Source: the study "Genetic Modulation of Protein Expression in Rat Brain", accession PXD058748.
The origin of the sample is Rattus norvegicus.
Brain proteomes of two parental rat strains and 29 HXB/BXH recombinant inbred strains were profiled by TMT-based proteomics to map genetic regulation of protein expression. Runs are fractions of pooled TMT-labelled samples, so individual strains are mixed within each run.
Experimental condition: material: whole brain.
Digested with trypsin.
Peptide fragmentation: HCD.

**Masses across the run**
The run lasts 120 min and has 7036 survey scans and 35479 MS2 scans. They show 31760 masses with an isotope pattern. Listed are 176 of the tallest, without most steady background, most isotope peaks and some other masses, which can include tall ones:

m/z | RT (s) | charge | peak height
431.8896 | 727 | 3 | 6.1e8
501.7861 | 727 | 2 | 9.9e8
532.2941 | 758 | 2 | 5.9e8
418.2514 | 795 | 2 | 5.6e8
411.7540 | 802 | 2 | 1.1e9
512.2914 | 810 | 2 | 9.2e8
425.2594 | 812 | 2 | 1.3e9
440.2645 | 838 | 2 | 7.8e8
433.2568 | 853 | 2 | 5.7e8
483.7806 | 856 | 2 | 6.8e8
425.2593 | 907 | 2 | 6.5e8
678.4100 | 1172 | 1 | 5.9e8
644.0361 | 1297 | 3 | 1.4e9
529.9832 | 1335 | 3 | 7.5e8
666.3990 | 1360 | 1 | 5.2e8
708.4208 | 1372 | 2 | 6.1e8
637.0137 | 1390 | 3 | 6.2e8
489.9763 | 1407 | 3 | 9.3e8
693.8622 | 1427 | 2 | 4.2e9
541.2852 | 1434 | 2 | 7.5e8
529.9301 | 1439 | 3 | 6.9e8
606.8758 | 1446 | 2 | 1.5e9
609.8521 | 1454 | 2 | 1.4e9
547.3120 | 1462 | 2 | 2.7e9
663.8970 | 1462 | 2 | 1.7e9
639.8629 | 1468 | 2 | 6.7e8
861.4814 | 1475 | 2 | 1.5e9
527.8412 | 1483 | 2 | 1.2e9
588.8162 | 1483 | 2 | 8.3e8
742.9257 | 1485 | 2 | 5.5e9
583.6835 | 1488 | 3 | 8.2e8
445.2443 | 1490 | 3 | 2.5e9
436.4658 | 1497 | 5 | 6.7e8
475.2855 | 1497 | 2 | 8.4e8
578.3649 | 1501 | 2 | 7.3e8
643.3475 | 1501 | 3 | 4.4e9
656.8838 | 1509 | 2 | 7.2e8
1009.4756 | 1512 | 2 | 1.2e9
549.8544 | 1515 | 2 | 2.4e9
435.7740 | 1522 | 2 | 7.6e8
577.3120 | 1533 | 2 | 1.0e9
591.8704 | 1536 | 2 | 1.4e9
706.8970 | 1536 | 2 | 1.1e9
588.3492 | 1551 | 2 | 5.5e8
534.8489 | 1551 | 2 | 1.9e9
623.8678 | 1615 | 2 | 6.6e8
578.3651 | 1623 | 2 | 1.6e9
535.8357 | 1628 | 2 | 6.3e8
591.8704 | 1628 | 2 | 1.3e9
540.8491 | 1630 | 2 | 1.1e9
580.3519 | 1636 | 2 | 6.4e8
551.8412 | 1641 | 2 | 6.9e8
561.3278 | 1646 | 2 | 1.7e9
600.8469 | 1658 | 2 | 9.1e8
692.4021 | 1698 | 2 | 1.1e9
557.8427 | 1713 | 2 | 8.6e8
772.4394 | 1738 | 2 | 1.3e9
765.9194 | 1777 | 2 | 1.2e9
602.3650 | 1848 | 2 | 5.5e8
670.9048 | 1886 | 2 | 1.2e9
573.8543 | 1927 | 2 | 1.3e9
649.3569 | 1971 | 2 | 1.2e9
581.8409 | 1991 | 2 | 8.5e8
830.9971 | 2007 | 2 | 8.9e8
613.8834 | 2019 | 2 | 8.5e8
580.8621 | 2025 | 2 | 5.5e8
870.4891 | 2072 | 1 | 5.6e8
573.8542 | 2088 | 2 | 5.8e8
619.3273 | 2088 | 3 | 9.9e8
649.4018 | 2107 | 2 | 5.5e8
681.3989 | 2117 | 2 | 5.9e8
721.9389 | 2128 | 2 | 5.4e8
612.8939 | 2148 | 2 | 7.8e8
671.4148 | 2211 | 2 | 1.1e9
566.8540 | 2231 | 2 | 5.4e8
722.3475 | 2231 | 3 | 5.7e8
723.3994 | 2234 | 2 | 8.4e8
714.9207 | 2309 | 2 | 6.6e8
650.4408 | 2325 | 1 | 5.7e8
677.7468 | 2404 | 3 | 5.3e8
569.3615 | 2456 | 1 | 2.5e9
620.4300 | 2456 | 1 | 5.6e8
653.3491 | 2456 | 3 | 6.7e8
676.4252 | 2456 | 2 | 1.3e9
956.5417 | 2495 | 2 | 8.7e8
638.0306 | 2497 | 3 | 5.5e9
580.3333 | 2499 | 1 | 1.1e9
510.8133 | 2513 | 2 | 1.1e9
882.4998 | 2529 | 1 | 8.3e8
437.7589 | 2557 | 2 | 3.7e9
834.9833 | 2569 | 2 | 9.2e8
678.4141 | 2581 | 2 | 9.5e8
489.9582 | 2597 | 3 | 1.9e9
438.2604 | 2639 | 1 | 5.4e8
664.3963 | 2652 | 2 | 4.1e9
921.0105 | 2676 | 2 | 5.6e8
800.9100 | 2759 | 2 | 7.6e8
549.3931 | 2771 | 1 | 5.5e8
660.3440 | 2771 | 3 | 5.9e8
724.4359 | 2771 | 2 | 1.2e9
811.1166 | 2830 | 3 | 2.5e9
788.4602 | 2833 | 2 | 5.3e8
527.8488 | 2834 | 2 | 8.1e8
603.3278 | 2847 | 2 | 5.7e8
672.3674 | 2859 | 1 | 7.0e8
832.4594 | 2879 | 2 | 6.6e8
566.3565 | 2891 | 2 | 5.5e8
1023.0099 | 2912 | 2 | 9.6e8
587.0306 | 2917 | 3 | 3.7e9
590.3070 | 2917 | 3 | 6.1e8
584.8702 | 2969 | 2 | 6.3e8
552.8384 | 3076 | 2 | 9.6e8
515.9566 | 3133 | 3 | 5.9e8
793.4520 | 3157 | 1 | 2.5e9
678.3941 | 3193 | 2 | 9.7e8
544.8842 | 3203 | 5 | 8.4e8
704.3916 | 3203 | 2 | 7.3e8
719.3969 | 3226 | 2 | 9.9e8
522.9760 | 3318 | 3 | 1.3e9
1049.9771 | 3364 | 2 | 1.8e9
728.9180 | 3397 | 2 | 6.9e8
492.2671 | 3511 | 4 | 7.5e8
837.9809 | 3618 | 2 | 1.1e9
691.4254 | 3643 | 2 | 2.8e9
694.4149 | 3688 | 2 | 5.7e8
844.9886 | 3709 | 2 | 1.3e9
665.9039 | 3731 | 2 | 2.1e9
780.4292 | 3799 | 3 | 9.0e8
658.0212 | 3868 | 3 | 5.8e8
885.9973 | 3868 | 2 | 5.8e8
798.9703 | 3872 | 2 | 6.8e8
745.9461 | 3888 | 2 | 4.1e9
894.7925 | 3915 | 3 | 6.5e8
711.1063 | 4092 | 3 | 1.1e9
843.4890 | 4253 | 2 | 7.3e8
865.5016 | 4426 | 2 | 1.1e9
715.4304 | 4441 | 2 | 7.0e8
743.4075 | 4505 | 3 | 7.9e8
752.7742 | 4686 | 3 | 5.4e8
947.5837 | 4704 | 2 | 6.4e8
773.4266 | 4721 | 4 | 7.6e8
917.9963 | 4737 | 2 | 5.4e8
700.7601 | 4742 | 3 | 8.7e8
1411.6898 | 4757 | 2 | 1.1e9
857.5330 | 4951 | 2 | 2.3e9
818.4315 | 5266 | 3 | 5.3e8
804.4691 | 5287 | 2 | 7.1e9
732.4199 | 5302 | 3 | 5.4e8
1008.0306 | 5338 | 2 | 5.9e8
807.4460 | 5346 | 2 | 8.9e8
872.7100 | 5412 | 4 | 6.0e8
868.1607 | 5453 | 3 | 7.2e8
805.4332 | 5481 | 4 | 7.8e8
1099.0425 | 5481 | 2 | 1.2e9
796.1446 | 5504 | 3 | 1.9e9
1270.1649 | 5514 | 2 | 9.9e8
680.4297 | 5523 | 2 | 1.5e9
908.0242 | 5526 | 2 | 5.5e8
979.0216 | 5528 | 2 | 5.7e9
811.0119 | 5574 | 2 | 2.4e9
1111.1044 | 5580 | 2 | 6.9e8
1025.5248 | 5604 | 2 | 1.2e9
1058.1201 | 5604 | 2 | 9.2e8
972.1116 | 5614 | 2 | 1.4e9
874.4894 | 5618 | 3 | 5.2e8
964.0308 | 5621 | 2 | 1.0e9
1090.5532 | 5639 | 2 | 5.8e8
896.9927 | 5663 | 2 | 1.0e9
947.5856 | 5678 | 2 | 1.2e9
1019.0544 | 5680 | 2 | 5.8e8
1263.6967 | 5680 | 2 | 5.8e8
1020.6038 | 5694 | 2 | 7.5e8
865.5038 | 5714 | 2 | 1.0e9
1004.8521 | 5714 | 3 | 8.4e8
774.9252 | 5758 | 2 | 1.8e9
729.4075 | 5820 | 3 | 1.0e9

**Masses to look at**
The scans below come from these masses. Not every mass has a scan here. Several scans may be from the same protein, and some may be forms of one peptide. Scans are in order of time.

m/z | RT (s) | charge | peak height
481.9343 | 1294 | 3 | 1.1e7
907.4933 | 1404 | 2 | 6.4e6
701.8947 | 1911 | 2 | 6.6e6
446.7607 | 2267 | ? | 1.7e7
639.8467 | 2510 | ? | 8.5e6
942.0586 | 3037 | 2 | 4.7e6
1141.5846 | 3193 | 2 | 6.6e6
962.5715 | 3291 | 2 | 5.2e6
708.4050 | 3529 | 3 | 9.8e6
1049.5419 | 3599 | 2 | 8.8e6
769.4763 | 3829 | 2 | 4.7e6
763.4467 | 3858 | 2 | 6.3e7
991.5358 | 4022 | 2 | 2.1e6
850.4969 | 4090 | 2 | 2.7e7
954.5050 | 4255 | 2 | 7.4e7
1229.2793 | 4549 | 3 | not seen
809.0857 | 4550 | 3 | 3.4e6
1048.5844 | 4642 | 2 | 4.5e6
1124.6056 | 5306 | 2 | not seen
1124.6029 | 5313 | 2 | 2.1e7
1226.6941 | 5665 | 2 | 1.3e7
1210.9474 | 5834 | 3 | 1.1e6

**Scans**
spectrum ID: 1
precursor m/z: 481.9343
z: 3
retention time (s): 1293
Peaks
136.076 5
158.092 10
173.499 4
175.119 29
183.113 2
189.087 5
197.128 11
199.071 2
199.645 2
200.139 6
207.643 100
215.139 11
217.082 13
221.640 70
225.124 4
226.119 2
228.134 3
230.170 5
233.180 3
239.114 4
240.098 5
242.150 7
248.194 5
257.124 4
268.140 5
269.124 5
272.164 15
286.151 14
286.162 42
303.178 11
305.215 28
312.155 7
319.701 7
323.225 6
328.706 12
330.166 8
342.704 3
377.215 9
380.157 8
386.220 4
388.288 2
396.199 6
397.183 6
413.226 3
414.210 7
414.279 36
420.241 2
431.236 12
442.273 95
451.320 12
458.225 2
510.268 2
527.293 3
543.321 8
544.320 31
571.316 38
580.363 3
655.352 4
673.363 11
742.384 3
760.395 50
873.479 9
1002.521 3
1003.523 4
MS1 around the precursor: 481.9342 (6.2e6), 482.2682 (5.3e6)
Rank 1: (tmtpro)-HEISELQQR
Estimated confidence: 99%
Also possible: n/a
Peaks accounted for:
  158.09 y1-NH3
  175.12 y1
  189.09 internal-SE-CO
  199.07 internal-SE-H2O
  217.08 internal-SE
  221.64 b1++
  242.15 internal-LQ
  257.12 internal-QQ
  286.15 y2-NH3
  286.16 b2++
  303.18 y2
  305.22 intact tag
  312.16 internal-EIS-H2O
  330.17 internal-EIS
  342.70 b3++
  377.22 b4-H2O++
  386.22 b4++
  413.23 y3-H2O
  414.21 y3-NH3
  414.28 a1
  431.24 y3
  442.27 b1
  458.23 internal-SELQ
  527.29 y4-NH3
  543.32 a2
  544.32 y4
  571.32 b2
  655.35 y5-H2O
  673.36 y5
  742.38 y6-H2O
  760.40 y6
  873.48 y7
  1002.52 y8

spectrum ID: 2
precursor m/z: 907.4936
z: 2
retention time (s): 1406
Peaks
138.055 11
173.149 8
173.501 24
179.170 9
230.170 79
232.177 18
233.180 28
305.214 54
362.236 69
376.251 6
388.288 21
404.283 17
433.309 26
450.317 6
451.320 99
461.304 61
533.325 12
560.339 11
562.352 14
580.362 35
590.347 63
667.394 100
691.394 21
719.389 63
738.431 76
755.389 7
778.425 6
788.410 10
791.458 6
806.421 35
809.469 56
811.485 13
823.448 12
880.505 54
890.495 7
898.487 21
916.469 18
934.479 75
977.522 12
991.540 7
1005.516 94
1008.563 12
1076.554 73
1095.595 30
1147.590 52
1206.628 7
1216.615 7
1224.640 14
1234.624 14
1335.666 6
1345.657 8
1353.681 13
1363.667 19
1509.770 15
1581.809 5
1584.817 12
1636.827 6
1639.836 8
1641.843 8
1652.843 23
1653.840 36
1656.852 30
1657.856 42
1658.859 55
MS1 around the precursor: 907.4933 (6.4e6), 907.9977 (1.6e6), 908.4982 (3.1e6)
Rank 1: (tmtpro)-GVEESQAAASEK(tmtpro)
Estimated confidence: 99%
Also possible: n/a
Peaks accounted for:
  305.21 intact tag
  362.24 b1
  433.31 a2
  451.32 y1
  461.30 b2
  562.35 a3
  580.36 y2
  590.35 b3
  667.39 y3
  691.39 a4
  719.39 b4
  738.43 y4
  778.43 a5
  788.41 b5-H2O
  791.46 y5-H2O
  806.42 b5
  809.47 y5
  880.51 y6
  898.49 precursor-H2O++
  916.47 b6-H2O
  934.48 b6
  977.52 a7
  991.54 y7-NH3
  1005.52 b7
  1008.56 y7
  1076.55 b8
  1095.60 y8
  1147.59 b9
  1206.63 y9-H2O
  1216.62 b10-H2O
  1224.64 y9
  1234.62 b10
  1335.67 y10-H2O
  1345.66 b11-H2O
  1353.68 y10
  1363.67 b11

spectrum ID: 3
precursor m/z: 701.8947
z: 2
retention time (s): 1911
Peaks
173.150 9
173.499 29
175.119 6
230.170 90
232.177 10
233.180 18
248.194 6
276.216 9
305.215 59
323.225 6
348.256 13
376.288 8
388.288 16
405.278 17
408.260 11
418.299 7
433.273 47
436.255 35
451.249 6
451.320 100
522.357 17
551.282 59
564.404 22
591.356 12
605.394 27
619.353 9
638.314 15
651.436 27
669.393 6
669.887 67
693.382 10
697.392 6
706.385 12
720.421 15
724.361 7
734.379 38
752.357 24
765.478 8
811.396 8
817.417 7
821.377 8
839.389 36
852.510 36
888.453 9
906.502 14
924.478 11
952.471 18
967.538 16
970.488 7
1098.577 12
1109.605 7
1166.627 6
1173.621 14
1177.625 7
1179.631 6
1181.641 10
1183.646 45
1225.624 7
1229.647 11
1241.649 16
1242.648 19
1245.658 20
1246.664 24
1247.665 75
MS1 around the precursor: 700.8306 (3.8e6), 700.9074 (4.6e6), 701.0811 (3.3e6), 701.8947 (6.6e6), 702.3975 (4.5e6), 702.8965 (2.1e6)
Rank 1: (tmtpro)-MDSNSLK(tmtpro)
Estimated confidence: 99%
Also possible: n/a
Peaks accounted for:
  305.22 intact tag
  408.26 a1
  436.26 b1
  451.32 y1
  551.28 b2
  564.40 y2
  638.31 b3
  651.44 y3
  693.38 precursor-NH3++
  724.36 a4
  752.36 b4
  765.48 y4
  811.40 a5
  821.38 b5-H2O
  839.39 b5
  852.51 y5
  924.48 a6
  952.47 b6
  967.54 y6

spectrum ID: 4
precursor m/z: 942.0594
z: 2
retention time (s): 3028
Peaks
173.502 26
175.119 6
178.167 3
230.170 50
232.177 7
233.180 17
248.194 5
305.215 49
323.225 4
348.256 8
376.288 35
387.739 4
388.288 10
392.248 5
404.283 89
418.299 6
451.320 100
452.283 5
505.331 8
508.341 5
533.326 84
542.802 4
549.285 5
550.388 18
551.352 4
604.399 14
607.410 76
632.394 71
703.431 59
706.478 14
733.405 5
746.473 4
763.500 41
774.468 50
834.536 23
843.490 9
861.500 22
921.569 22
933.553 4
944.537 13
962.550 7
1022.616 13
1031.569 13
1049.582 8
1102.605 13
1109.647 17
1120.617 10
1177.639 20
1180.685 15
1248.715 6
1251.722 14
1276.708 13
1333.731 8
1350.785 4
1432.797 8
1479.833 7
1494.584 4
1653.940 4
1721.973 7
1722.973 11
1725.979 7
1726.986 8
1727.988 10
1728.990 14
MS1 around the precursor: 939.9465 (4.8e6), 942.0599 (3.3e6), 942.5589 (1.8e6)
Rank 1: (tmtpro)-VEVAASTSAGVGVK(tmtpro)
Estimated confidence: 99%
Also possible: n/a
Peaks accounted for:
  305.22 intact tag
  376.29 a1
  404.28 b1
  451.32 y1
  452.28 y7-H2O++
  505.33 a2
  533.33 b2
  550.39 y2
  604.40 a3
  607.41 y3
  632.39 b3
  703.43 b4
  706.48 y4
  746.47 y5-NH3
  763.50 y5
  774.47 b5
  834.54 y6
  843.49 b6-H2O
  861.50 b6
  921.57 y7
  933.55 precursor-NH3++
  944.54 b7-H2O
  962.55 b7
  1022.62 y8
  1031.57 b8-H2O
  1049.58 b8
  1102.61 b9-H2O
  1109.65 y9
  1120.62 b9
  1177.64 b10
  1180.69 y10
  1248.72 a11
  1251.72 y11
  1276.71 b11
  1333.73 b12
  1350.79 y12
  1432.80 b13
  1479.83 y13

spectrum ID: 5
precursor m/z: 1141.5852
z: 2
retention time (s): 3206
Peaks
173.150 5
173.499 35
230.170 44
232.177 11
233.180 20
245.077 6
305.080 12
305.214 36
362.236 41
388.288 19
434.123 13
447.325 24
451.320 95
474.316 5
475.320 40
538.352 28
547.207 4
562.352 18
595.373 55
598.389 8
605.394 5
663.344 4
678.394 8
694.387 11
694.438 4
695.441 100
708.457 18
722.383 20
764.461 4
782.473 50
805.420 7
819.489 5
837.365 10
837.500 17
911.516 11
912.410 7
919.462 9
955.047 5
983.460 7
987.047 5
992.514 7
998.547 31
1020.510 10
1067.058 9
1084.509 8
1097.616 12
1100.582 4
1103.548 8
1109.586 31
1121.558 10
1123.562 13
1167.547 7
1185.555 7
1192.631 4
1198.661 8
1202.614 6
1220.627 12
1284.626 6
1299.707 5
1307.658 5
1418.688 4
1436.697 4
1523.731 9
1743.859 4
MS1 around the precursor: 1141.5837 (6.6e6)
Rank 1: (tmtpro)-GISC(cam)M(ox)NTTVSESPFK(tmtpro)
Estimated confidence: 99%
Also possible: n/a
Peaks accounted for:
  305.21 intact tag
  362.24 b1
  447.33 a2
  451.32 y1
  475.32 b2
  562.35 b3
  598.39 y2
  694.39 a4
  695.44 y3
  722.38 b4
  764.46 y4-H2O
  782.47 y4
  805.42 b5-CH4SO
  911.52 y5
  919.46 b6-CH4SO
  983.46 b6
  998.55 y6
  1020.51 b7-CH4SO
  1084.51 b7
  1097.62 y7
  1109.59 precursor-CH4SO++
  1121.56 b8-CH4SO
  1167.55 b8-H2O
  1185.56 b8
  1198.66 y8
  1220.63 b9-CH4SO
  1284.63 b9
  1299.71 y9
  1307.66 b10-CH4SO
  1436.70 b11-CH4SO
  1523.73 b12-CH4SO
  1743.86 y13-CH4SO

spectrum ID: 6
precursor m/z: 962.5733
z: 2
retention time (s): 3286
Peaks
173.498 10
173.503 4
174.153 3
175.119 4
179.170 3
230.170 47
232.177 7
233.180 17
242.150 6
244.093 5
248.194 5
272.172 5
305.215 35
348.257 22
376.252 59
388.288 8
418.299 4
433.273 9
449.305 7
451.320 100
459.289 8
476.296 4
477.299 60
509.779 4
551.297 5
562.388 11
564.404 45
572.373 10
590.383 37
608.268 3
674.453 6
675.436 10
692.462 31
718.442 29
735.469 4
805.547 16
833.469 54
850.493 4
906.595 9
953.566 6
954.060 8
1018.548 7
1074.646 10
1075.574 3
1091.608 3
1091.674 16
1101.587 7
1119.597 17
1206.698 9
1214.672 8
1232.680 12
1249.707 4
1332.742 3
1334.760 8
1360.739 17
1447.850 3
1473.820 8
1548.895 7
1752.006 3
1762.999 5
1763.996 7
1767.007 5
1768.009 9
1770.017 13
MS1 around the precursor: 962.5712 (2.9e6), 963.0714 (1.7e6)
Rank 1: (tmtpro)-ATIQDQGTLQIK(tmtpro)
Estimated confidence: 99%
Also possible: n/a
Peaks accounted for:
  242.15 internal-IQ
  244.09 internal-QD
  305.22 intact tag
  348.26 a1
  376.25 b1
  449.31 a2
  451.32 y1
  459.29 b2-H2O
  477.30 b2
  562.39 a3
  564.40 y2
  572.37 b3-H2O
  590.38 b3
  674.45 y3-H2O
  675.44 y3-NH3
  692.46 y3
  718.44 b4
  805.55 y4
  833.47 b5
  906.60 y5
  953.57 precursor-H2O++
  954.06 precursor-NH3++
  1018.55 b7
  1074.65 y7-NH3
  1091.61 a8
  1091.67 y7
  1101.59 b8-H2O
  1119.60 b8
  1206.70 y8
  1214.67 b9-H2O
  1232.68 b9
  1332.74 a10
  1334.76 y9
  1360.74 b10
  1447.85 y10
  1473.82 b11
  1548.90 y11

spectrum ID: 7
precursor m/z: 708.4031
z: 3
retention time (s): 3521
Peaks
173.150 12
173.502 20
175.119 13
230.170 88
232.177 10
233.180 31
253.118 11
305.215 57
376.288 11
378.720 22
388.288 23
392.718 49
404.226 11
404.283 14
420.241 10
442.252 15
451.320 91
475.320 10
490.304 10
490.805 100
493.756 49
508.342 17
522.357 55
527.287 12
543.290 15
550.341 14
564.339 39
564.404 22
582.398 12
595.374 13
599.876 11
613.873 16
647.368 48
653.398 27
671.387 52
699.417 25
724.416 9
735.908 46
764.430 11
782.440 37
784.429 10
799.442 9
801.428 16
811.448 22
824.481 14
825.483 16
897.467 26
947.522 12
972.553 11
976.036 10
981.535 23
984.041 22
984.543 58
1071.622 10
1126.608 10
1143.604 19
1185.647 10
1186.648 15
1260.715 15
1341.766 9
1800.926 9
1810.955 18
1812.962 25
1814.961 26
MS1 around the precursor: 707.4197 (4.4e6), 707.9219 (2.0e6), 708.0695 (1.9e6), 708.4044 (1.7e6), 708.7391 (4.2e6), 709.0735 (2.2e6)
Rank 1: (tmtpro)-K(tmtpro)QDFVDEMAK(tmtpro)
Estimated confidence: 99%
Also possible: n/a
Peaks accounted for:
  305.22 intact tag
  451.32 y1
  490.81 b3++
  522.36 y2
  564.34 b4++
  613.87 b5++
  653.40 y3
  671.39 b6++
  735.91 b7++
  764.43 y4-H2O
  782.44 y4
  801.43 b8++
  897.47 y5
  1143.60 y7
  1341.77 b6

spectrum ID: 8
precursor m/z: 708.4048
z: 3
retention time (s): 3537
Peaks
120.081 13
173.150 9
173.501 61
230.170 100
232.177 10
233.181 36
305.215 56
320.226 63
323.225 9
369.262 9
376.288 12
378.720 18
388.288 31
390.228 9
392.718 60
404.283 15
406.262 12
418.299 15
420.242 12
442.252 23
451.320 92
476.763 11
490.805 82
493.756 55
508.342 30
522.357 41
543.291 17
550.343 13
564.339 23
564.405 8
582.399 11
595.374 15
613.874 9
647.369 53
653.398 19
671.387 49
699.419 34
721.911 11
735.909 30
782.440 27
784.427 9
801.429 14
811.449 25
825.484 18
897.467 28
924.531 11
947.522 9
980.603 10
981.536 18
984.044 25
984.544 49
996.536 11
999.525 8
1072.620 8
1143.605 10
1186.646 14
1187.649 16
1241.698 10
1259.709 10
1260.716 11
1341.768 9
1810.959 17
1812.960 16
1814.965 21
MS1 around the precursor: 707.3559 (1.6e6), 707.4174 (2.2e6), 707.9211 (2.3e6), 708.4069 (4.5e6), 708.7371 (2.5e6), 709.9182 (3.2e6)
Same precursor as scan 7 and at about the same time. Recurring here: that scan's b7++, b8++, y1, y2, y3, y4, y5 and y7.
Rank 1: (tmtpro)-K(tmtpro)QDFVDEMAK(tmtpro)
Estimated confidence: 99%
Also possible: n/a
Peaks accounted for:
  120.08 imm(F)
  305.22 intact tag
  369.26 b1++
  451.32 y1
  490.81 b3++
  522.36 y2
  564.34 b4++
  613.87 b5++
  653.40 y3
  671.39 b6++
  735.91 b7++
  782.44 y4
  801.43 b8++
  897.47 y5
  980.60 b3
  996.54 y6
  1143.61 y7
  1341.77 b6

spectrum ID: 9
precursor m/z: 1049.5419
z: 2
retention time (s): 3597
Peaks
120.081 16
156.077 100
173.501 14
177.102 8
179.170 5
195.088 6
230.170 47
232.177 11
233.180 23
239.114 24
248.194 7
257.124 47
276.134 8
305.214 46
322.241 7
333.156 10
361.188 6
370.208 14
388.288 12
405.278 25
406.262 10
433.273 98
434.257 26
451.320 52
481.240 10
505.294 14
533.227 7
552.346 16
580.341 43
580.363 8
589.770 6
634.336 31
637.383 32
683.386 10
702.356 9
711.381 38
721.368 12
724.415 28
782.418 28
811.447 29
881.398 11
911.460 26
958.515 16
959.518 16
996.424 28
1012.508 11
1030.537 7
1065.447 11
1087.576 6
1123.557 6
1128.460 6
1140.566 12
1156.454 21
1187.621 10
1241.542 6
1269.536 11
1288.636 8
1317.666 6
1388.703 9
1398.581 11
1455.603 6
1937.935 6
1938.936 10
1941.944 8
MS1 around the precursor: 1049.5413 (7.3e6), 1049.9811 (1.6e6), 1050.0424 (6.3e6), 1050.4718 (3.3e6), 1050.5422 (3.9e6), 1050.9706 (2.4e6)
Rank 1: (tmtpro)-QFMAETQFSSGEK(tmtpro)
Estimated confidence: 99%
Also possible: n/a
Peaks accounted for:
  120.08 imm(F)
  276.13 internal-QF
  305.21 intact tag
  405.28 a1
  433.27 b1
  451.32 y1
  552.35 a2
  580.34 b2
  580.36 y2
  637.38 y3
  683.39 a3
  711.38 b3
  724.42 y4
  782.42 b4
  811.45 y5
  911.46 b5
  958.52 y6
  959.52 y6 isotope
  1012.51 b6
  1140.57 b7
  1187.62 y8

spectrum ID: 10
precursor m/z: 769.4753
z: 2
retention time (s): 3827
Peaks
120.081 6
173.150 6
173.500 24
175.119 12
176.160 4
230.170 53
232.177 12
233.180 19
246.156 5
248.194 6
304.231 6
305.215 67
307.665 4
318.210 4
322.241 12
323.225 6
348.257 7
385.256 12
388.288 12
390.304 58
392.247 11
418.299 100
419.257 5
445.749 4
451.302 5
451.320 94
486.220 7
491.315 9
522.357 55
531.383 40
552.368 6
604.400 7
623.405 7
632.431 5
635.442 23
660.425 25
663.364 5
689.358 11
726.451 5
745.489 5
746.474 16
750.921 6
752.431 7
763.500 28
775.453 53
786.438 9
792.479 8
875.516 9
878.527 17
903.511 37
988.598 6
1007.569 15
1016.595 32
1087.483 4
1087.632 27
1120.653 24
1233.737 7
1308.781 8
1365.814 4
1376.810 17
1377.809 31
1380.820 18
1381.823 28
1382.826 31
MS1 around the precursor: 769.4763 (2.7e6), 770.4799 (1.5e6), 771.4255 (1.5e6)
Rank 1: (tmtpro)-ILEDQLAK(tmtpro)
Estimated confidence: 99%
Also possible: n/a
Peaks accounted for:
  305.22 intact tag
  390.30 a1
  418.30 b1
  451.32 y1
  486.22 internal-LEDQ
  522.36 y2
  531.38 b2
  632.43 a3
  635.44 y3
  660.43 b3
  745.49 y4-H2O
  746.47 y4-NH3
  763.50 y4
  775.45 b4
  875.52 a5
  878.53 y5
  903.51 b5
  988.60 a6
  1007.57 y6
  1016.60 b6
  1087.63 b7
  1120.65 y7

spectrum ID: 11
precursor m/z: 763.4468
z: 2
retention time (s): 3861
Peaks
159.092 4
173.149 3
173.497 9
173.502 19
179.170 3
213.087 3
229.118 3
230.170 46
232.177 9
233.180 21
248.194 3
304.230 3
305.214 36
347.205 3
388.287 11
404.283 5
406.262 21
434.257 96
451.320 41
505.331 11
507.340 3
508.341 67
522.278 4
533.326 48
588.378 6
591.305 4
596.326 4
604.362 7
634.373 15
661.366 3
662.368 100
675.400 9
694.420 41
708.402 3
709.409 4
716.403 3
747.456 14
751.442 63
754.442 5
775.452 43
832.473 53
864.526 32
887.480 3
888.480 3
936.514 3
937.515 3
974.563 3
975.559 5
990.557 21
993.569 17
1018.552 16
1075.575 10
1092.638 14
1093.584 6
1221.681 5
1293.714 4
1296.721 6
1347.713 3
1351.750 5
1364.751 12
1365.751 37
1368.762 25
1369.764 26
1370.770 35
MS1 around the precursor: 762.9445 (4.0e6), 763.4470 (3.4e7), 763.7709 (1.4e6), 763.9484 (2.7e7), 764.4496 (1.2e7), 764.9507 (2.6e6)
Rank 1: (tmtpro)-EVELGWGK(tmtpro)
Estimated confidence: 99%
Also possible: n/a
Peaks accounted for:
  159.09 imm(W)
  229.12 internal-VE
  305.21 intact tag
  406.26 a1
  434.26 b1
  451.32 y1
  505.33 a2
  508.34 y2
  533.33 b2
  634.37 a3
  662.37 b3
  694.42 y3
  747.46 a4
  751.44 y4
  754.44 precursor-H2O++
  775.45 b4
  832.47 b5
  864.53 y5
  975.56 y6-H2O
  990.56 a6
  993.57 y6
  1018.55 b6
  1075.58 b7
  1092.64 y7

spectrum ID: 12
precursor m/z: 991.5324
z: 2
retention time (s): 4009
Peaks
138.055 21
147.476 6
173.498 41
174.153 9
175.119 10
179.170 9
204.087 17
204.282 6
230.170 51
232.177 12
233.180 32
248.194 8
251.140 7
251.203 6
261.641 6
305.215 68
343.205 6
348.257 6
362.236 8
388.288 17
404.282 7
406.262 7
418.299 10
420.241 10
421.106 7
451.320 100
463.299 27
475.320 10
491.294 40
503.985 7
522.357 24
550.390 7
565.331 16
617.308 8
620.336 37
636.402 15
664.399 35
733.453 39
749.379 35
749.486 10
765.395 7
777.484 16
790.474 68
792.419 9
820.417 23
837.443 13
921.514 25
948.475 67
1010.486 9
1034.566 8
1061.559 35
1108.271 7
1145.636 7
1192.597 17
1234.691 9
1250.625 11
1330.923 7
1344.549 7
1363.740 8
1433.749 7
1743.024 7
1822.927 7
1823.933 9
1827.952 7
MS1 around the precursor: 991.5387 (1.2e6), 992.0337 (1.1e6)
Rank 1: (tmtpro)-WEEAQLMGPNAK(tmtpro)
Estimated confidence: 99%
Also possible: n/a
Peaks accounted for:
  305.22 intact tag
  451.32 y1
  463.30 a1
  491.29 b1
  522.36 y2
  620.34 b2
  636.40 y3
  733.45 y4
  749.38 b3
  790.47 y5
  792.42 a4
  820.42 b4
  921.51 y6
  948.48 b5
  1061.56 b6
  1145.64 y8-NH3
  1192.60 b7

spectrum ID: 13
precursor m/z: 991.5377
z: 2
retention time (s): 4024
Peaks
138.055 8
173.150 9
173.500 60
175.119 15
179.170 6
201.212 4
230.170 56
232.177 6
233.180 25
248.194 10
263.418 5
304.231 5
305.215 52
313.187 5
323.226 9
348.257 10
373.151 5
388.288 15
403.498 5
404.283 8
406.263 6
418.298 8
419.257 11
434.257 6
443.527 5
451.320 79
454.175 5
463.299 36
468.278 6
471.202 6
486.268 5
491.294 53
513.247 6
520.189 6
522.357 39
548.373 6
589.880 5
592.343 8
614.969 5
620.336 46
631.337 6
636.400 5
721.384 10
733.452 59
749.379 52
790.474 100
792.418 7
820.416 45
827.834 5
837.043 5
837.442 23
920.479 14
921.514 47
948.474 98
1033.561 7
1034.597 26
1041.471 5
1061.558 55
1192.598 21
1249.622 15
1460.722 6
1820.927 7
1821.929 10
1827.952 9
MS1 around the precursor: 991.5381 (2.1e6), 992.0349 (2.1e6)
Same precursor as scan 12 and at about the same time. The peaks in common include scan 12's b6, b7, y1, y2, y3, y4, y5 and y6.
Rank 1: (tmtpro)-WEEAQLMGPNAK(tmtpro)
Estimated confidence: 99%
Also possible: n/a
Peaks accounted for:
  305.22 intact tag
  313.19 internal-AQL
  451.32 y1
  463.30 a1
  491.29 b1
  522.36 y2
  592.34 a2
  620.34 b2
  636.40 y3
  721.38 a3
  733.45 y4
  749.38 b3
  790.47 y5
  792.42 a4
  820.42 b4
  920.48 a5
  921.51 y6
  948.47 b5
  1033.56 a6
  1034.60 y7
  1061.56 b6
  1192.60 b7
  1249.62 b8
  1460.72 b10

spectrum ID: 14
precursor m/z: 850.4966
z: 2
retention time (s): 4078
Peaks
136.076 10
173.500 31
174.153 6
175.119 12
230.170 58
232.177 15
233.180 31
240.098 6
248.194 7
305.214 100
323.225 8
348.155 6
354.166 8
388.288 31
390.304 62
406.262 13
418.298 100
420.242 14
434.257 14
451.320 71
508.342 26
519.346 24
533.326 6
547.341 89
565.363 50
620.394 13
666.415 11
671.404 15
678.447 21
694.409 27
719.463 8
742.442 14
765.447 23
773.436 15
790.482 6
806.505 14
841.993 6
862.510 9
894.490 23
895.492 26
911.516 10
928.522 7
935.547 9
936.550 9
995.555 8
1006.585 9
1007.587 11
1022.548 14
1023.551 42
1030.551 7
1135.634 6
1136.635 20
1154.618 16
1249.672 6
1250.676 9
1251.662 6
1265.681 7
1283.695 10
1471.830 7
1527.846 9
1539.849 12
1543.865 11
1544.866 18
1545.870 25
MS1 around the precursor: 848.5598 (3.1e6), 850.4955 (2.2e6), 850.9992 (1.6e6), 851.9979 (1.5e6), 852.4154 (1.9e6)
Rank 1: (tmtpro)-IEFAEQINK(tmtpro)
Estimated confidence: 99%
Also possible: n/a
Peaks accounted for:
  305.21 intact tag
  348.16 internal-EFA
  390.30 a1
  418.30 b1
  451.32 y1
  519.35 a2
  547.34 b2
  565.36 y2
  666.42 a3
  678.45 y3
  694.41 b3
  765.45 b4
  806.51 y4
  894.49 b5
  895.49 b5 isotope
  935.55 y5
  936.55 y5 isotope
  1006.59 y6
  1007.59 y6 isotope
  1022.55 b6
  1135.63 b7
  1136.64 y7-NH3
  1249.67 b8
  1250.68 b8 isotope

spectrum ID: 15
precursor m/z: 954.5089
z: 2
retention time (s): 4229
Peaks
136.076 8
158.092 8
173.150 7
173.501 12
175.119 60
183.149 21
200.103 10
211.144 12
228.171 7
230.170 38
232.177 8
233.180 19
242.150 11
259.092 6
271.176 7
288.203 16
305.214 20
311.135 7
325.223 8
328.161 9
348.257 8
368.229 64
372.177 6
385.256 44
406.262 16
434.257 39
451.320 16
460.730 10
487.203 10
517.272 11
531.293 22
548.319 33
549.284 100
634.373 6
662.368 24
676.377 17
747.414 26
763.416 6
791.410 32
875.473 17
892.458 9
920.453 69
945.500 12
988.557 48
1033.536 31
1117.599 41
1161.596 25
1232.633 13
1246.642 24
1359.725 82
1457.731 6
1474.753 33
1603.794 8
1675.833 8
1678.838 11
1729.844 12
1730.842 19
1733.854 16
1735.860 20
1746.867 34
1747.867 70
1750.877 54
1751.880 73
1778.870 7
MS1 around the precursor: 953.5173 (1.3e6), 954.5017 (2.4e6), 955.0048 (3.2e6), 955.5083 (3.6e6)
Rank 1: (tmtpro)-EDLEELQAQYPIR
Estimated confidence: 99%
Also possible: n/a
Peaks accounted for:
  136.08 imm(Y)
  158.09 y1-NH3
  175.12 y1
  183.15 internal-PI-CO
  200.10 internal-QA
  211.14 internal-PI
  242.15 internal-LQ
  259.09 internal-EE
  271.18 y2-NH3
  288.20 y2
  305.21 intact tag
  328.16 internal-QAQ
  368.23 y3-NH3
  372.18 internal-LEE
  385.26 y3
  406.26 a1
  434.26 b1
  487.20 internal-DLEE
  531.29 y4-NH3
  548.32 y4
  549.28 b2
  634.37 a3
  662.37 b3
  676.38 y5
  747.41 y6
  763.42 a4
  791.41 b4
  875.47 y7
  892.46 a5
  920.45 b5
  945.50 precursor-H2O++
  988.56 y8
  1033.54 b6
  1117.60 y9
  1161.60 b7
  1232.63 b8
  1246.64 y10
  1359.73 y11
  1457.73 y12-NH3
  1474.75 y12
  1603.79 b11-NH3

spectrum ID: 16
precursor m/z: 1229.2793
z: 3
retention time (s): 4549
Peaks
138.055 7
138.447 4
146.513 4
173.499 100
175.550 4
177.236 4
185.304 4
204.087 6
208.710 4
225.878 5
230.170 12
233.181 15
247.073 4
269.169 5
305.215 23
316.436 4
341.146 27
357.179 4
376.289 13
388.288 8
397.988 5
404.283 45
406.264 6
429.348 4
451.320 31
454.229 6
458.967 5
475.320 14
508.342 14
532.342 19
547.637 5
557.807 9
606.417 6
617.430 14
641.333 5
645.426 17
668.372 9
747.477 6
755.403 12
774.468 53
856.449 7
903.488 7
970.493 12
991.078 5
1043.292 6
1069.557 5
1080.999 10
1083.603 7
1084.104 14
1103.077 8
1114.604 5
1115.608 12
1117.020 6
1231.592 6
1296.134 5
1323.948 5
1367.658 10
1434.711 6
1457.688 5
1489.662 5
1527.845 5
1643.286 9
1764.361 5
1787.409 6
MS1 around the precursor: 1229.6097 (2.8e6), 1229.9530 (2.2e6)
Rank 1: (tmtpro)-VAGLEPQDLVEAHGTFYTSHC(cam)VNTSC(cam)GK(tmtpro)
Estimated confidence: 90%
Also possible: n/a
Peaks accounted for:
  305.22 intact tag
  341.15 internal-PQD
  357.18 internal-QDL
  376.29 a1
  404.28 b1
  451.32 y1
  454.23 internal-PQDL
  475.32 b2
  508.34 y2
  532.34 b3
  617.43 a4
  645.43 b4
  668.37 y3
  755.40 y4
  774.47 b5
  856.45 y5
  970.49 y6
  1069.56 y7
  1114.60 b8

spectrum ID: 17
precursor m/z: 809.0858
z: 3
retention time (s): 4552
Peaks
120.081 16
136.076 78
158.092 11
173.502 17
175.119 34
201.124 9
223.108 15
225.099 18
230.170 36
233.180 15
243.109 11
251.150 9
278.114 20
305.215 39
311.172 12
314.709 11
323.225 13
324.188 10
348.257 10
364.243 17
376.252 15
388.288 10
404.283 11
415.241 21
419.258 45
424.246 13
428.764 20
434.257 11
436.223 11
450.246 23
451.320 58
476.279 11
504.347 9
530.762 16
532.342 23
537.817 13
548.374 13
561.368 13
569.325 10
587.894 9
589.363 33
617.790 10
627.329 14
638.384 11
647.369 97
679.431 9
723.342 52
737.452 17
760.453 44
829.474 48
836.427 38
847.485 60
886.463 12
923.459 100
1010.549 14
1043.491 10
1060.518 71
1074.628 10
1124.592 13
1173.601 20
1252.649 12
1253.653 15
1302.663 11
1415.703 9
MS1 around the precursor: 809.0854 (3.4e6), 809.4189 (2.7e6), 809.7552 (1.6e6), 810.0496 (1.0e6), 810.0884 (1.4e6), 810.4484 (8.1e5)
Rank 1: (tmtpro)-NLDLSYNQLHSLGSEQFR
Estimated confidence: 99%
Also possible: n/a
Peaks accounted for:
  120.08 imm(F)
  136.08 imm(Y)
  158.09 y1-NH3
  175.12 y1
  201.12 internal-LS
  225.10 internal-HS
  243.11 internal-NQ
  251.15 internal-LH
  278.11 internal-YN
  305.22 intact tag
  419.26 b1
  450.25 y3
  504.35 a2
  530.76 y9++
  532.34 b2
  647.37 b3
  723.34 y6
  760.45 b4
  829.47 b5-H2O
  836.43 y7
  847.49 b5
  923.46 y8
  1010.55 b6
  1043.49 y9-NH3
  1060.52 y9
  1124.59 b7
  1173.60 y10
  1252.65 b8
  1253.65 b8 isotope
  1415.70 y12

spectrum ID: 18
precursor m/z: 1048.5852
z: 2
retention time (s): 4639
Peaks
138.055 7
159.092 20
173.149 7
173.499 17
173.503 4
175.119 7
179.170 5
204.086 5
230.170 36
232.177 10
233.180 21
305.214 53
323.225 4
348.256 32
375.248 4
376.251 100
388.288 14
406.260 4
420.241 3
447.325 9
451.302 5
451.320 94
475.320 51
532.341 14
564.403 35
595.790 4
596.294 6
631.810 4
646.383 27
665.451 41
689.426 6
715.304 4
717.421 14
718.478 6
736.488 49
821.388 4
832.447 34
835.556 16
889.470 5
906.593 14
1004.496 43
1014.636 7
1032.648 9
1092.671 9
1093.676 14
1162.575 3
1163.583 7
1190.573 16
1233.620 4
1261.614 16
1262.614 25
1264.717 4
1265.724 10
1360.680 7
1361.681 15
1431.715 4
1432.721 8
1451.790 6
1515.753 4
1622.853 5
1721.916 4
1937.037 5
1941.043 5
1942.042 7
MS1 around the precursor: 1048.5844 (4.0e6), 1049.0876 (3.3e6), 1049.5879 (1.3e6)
Rank 1: (tmtpro)-AVGNADGDWAVATLK(tmtpro)
Estimated confidence: 99%
Also possible: n/a
Peaks accounted for:
  159.09 imm(W)
  305.21 intact tag
  348.26 a1
  376.25 b1
  447.33 a2
  451.32 y1
  475.32 b2
  532.34 b3
  564.40 y2
  646.38 b4
  665.45 y3
  689.43 a5
  717.42 b5
  718.48 y4-H2O
  736.49 y4
  832.45 b6
  835.56 y5
  889.47 b7
  906.59 y6
  1004.50 b8
  1092.67 y7
  1162.58 a9
  1190.57 b9
  1233.62 a10
  1261.61 b10
  1264.72 y9
  1360.68 b11
  1431.72 b12

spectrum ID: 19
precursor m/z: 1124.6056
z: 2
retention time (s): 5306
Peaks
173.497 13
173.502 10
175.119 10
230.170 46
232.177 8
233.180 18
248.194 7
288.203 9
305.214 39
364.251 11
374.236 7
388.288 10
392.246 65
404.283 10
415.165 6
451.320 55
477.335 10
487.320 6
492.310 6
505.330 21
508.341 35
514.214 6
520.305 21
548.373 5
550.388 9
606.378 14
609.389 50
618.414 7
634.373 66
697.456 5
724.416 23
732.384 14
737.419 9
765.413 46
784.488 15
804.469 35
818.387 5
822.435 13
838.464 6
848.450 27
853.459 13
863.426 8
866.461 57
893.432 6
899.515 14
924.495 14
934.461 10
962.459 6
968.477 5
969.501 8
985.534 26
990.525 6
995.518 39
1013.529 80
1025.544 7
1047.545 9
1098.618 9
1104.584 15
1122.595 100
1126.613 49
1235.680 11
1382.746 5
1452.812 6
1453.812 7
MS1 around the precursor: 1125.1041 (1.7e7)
Rank 1: (tmtpro)-SLEMTFIPTAEDTGK(tmtpro)
Estimated confidence: 99%
Also possible: n/a
Peaks accounted for:
  305.21 intact tag
  364.25 a1
  392.25 b1
  451.32 y1
  477.34 a2
  487.32 b2-H2O
  505.33 b2
  508.34 y2
  514.21 internal-PTAED
  606.38 a3
  609.39 y3
  634.37 b3
  724.42 y4
  737.42 a4
  765.41 b4
  838.46 a5
  848.45 b5-H2O
  853.46 y5
  866.46 b5
  924.50 y6
  985.53 a6
  995.52 b6-H2O
  1013.53 b6
  1025.54 y7
  1098.62 a7
  1104.58 y8-H2O
  1122.60 y8
  1126.61 b7
  1235.68 y9
  1382.75 y10

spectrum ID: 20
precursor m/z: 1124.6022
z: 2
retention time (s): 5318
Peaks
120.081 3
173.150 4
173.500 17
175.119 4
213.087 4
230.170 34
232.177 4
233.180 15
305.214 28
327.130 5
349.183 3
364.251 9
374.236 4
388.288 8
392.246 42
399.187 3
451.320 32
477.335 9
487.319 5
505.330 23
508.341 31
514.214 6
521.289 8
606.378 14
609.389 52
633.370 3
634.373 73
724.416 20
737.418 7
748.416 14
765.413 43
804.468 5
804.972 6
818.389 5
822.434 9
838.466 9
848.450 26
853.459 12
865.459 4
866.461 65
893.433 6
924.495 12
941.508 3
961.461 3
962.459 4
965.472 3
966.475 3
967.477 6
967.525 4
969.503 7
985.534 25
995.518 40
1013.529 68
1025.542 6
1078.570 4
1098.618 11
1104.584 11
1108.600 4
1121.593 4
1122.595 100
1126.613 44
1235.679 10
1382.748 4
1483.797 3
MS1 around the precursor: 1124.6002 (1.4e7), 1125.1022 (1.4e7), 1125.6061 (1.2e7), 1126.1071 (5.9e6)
The same precursor as scan 19 and at about the same time. Shared peaks include scan 19's y3, y4, y5, y6, y7, y8, y9 and y10.
Rank 1: (tmtpro)-SLEMTFIPTAEDTGK(tmtpro)
Estimated confidence: 99%
Also possible: n/a
Peaks accounted for:
  120.08 imm(F)
  305.21 intact tag
  364.25 a1
  392.25 b1
  399.19 internal-PTAE
  451.32 y1
  477.34 a2
  487.32 b2-H2O
  505.33 b2
  508.34 y2
  514.21 internal-PTAED
  606.38 a3
  609.39 y3
  634.37 b3
  724.42 y4
  737.42 a4
  765.41 b4
  838.47 a5
  848.45 b5-H2O
  853.46 y5
  866.46 b5
  924.50 y6
  985.53 a6
  995.52 b6-H2O
  1013.53 b6
  1025.54 y7
  1098.62 a7
  1104.58 y8-H2O
  1108.60 b7-H2O
  1122.60 y8
  1126.61 b7
  1235.68 y9
  1382.75 y10
  1483.80 y11

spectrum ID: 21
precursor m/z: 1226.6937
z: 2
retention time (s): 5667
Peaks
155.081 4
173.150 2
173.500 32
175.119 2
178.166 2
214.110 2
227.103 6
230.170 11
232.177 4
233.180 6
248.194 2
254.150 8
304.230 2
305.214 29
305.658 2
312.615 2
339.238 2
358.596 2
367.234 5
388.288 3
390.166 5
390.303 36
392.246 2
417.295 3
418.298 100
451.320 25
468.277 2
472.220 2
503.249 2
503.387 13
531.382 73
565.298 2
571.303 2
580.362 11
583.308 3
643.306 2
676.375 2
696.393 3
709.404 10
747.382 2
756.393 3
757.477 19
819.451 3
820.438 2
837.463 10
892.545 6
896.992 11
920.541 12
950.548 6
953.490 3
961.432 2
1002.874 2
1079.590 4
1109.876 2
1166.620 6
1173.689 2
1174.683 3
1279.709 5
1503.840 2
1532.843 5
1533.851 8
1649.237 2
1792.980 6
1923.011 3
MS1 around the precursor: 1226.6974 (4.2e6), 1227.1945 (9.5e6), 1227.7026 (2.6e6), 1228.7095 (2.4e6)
Rank 1: (tmtpro)-LLPEYPGVLSEIQEEK(tmtpro)
Estimated confidence: 99%
Also possible: n/a
Peaks accounted for:
  155.08 internal-PG
  227.10 internal-PE
  254.15 internal-PGV
  305.21 intact tag
  367.23 internal-PGVL
  390.17 internal-PEY
  390.30 a1
  418.30 b1
  451.32 y1
  503.25 internal-LPEY
  503.39 a2
  531.38 b2
  580.36 y2
  583.31 internal-PGVLSE
  643.31 internal-PEYPGV
  709.40 y3
  757.48 b4
  819.45 y4-H2O
  820.44 y4-NH3
  837.46 y4
  892.55 a5
  920.54 b5
  950.55 y5
  1079.59 y6
  1166.62 y7
  1173.69 b8
  1279.71 y8
  1532.84 y11
  1533.85 y11 isotope

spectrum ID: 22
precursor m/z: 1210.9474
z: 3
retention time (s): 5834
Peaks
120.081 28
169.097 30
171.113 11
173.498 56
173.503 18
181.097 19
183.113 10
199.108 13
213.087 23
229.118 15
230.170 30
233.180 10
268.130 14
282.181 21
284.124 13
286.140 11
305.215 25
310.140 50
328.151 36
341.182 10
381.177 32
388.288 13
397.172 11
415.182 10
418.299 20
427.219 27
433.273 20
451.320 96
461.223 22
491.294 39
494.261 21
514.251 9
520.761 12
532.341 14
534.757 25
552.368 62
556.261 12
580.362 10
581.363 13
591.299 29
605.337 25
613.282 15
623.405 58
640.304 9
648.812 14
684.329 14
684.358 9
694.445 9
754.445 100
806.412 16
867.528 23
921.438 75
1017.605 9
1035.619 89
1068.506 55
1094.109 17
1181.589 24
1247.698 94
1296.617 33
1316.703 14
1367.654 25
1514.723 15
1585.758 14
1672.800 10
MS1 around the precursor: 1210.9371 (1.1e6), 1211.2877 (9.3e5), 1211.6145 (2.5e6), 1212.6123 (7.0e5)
Rank 1: (tmtpro)-WNSNDFIDAFASPTEVEGVPDPAIMATK(tmtpro)
Estimated confidence: 99%
Also possible: n/a
Peaks accounted for:
  120.08 imm(F)
  169.10 internal-PA
  171.11 internal-PT-CO
  181.10 internal-PT-H2O
  199.11 internal-PT
  213.09 internal-PD
  229.12 internal-ID
  268.13 internal-SPT-H2O
  282.18 internal-PAI
  284.12 internal-DPA
  286.14 internal-SPT
  305.22 intact tag
  310.14 internal-PDP
  328.15 internal-PTE
  381.18 internal-PDPA
  415.18 internal-SPTE
  427.22 internal-PTEV
  451.32 y1
  491.29 b1
  494.26 internal-PDPAI
  552.37 y2
  556.26 internal-PTEVE
  605.34 b2
  613.28 internal-PTEVEG
  623.41 y3
  754.45 y4
  806.41 b4
  867.53 y5
  921.44 b5
  1017.61 y7-H2O
  1035.62 y7
  1068.51 b6
  1181.59 b7
  1247.70 y9
  1296.62 b8
  1367.65 b9
  1514.72 b10
  1585.76 b11
  1672.80 b12

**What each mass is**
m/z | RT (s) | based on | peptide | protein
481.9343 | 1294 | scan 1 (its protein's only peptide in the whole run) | (tmtpro)-HEISELQQR | Tmf1 (rests on one peptide)
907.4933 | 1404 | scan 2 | (tmtpro)-GVEESQAAASEK(tmtpro) | Tmed8
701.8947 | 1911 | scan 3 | (tmtpro)-MDSNSLK(tmtpro) | Gprin1
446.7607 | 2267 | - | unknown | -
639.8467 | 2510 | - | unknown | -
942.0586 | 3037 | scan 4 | (tmtpro)-VEVAASTSAGVGVK(tmtpro) | Robo2
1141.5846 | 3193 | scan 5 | (tmtpro)-GISC(cam)M(ox)NTTVSESPFK(tmtpro) | Ppa1
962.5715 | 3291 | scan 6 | (tmtpro)-ATIQDQGTLQIK(tmtpro) | Robo2
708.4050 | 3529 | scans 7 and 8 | (tmtpro)-K(tmtpro)QDFVDEMAK(tmtpro) | Vcam1
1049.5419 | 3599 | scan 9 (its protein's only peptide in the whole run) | (tmtpro)-QFMAETQFSSGEK(tmtpro) | Caprin1 (rests on one peptide)
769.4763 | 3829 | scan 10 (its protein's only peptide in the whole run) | (tmtpro)-ILEDQLAK(tmtpro) | Ccdc39 (rests on one peptide)
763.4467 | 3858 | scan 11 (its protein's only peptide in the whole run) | (tmtpro)-EVELGWGK(tmtpro) | Aifm3 (rests on one peptide)
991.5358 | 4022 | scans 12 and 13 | (tmtpro)-WEEAQLMGPNAK(tmtpro) | Adgrb1
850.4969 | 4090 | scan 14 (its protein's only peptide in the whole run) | (tmtpro)-IEFAEQINK(tmtpro) | Pnn (rests on one peptide)
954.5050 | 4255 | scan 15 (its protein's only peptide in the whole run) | (tmtpro)-EDLEELQAQYPIR | Cyb5r1 (rests on one peptide)
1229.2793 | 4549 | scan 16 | (tmtpro)-VAGLEPQDLVEAHGTFYTSHC(cam)VNTSC(cam)GK(tmtpro) | Sirt2
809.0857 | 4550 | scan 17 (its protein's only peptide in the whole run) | (tmtpro)-NLDLSYNQLHSLGSEQFR | Lrrtm3 (rests on one peptide)
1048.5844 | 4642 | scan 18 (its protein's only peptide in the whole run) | (tmtpro)-AVGNADGDWAVATLK(tmtpro) | Shisa9 (rests on one peptide)
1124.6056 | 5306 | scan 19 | (tmtpro)-SLEMTFIPTAEDTGK(tmtpro) | Vcam1
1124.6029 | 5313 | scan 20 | (tmtpro)-SLEMTFIPTAEDTGK(tmtpro) | Vcam1
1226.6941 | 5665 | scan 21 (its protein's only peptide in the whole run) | (tmtpro)-LLPEYPGVLSEIQEEK(tmtpro) | Dhfr (rests on one peptide)
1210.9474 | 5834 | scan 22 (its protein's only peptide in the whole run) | (tmtpro)-WNSNDFIDAFASPTEVEGVPDPAIMATK(tmtpro) | Pitpnm1 (rests on one peptide)

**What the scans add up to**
- Scans 4 and 6: 2 peptides of Roundabout guidance receptor 2 (Robo2, A0ABK0LCL0). These scans cover residues 465-476 and 812-825 of its 1554 residues.
- Scans 7, 8, 19 and 20: 2 peptides of Vascular cell adhesion protein 1 (Vcam1, P29534). These scans cover residues 161-170 and 465-479 of its 739 residues.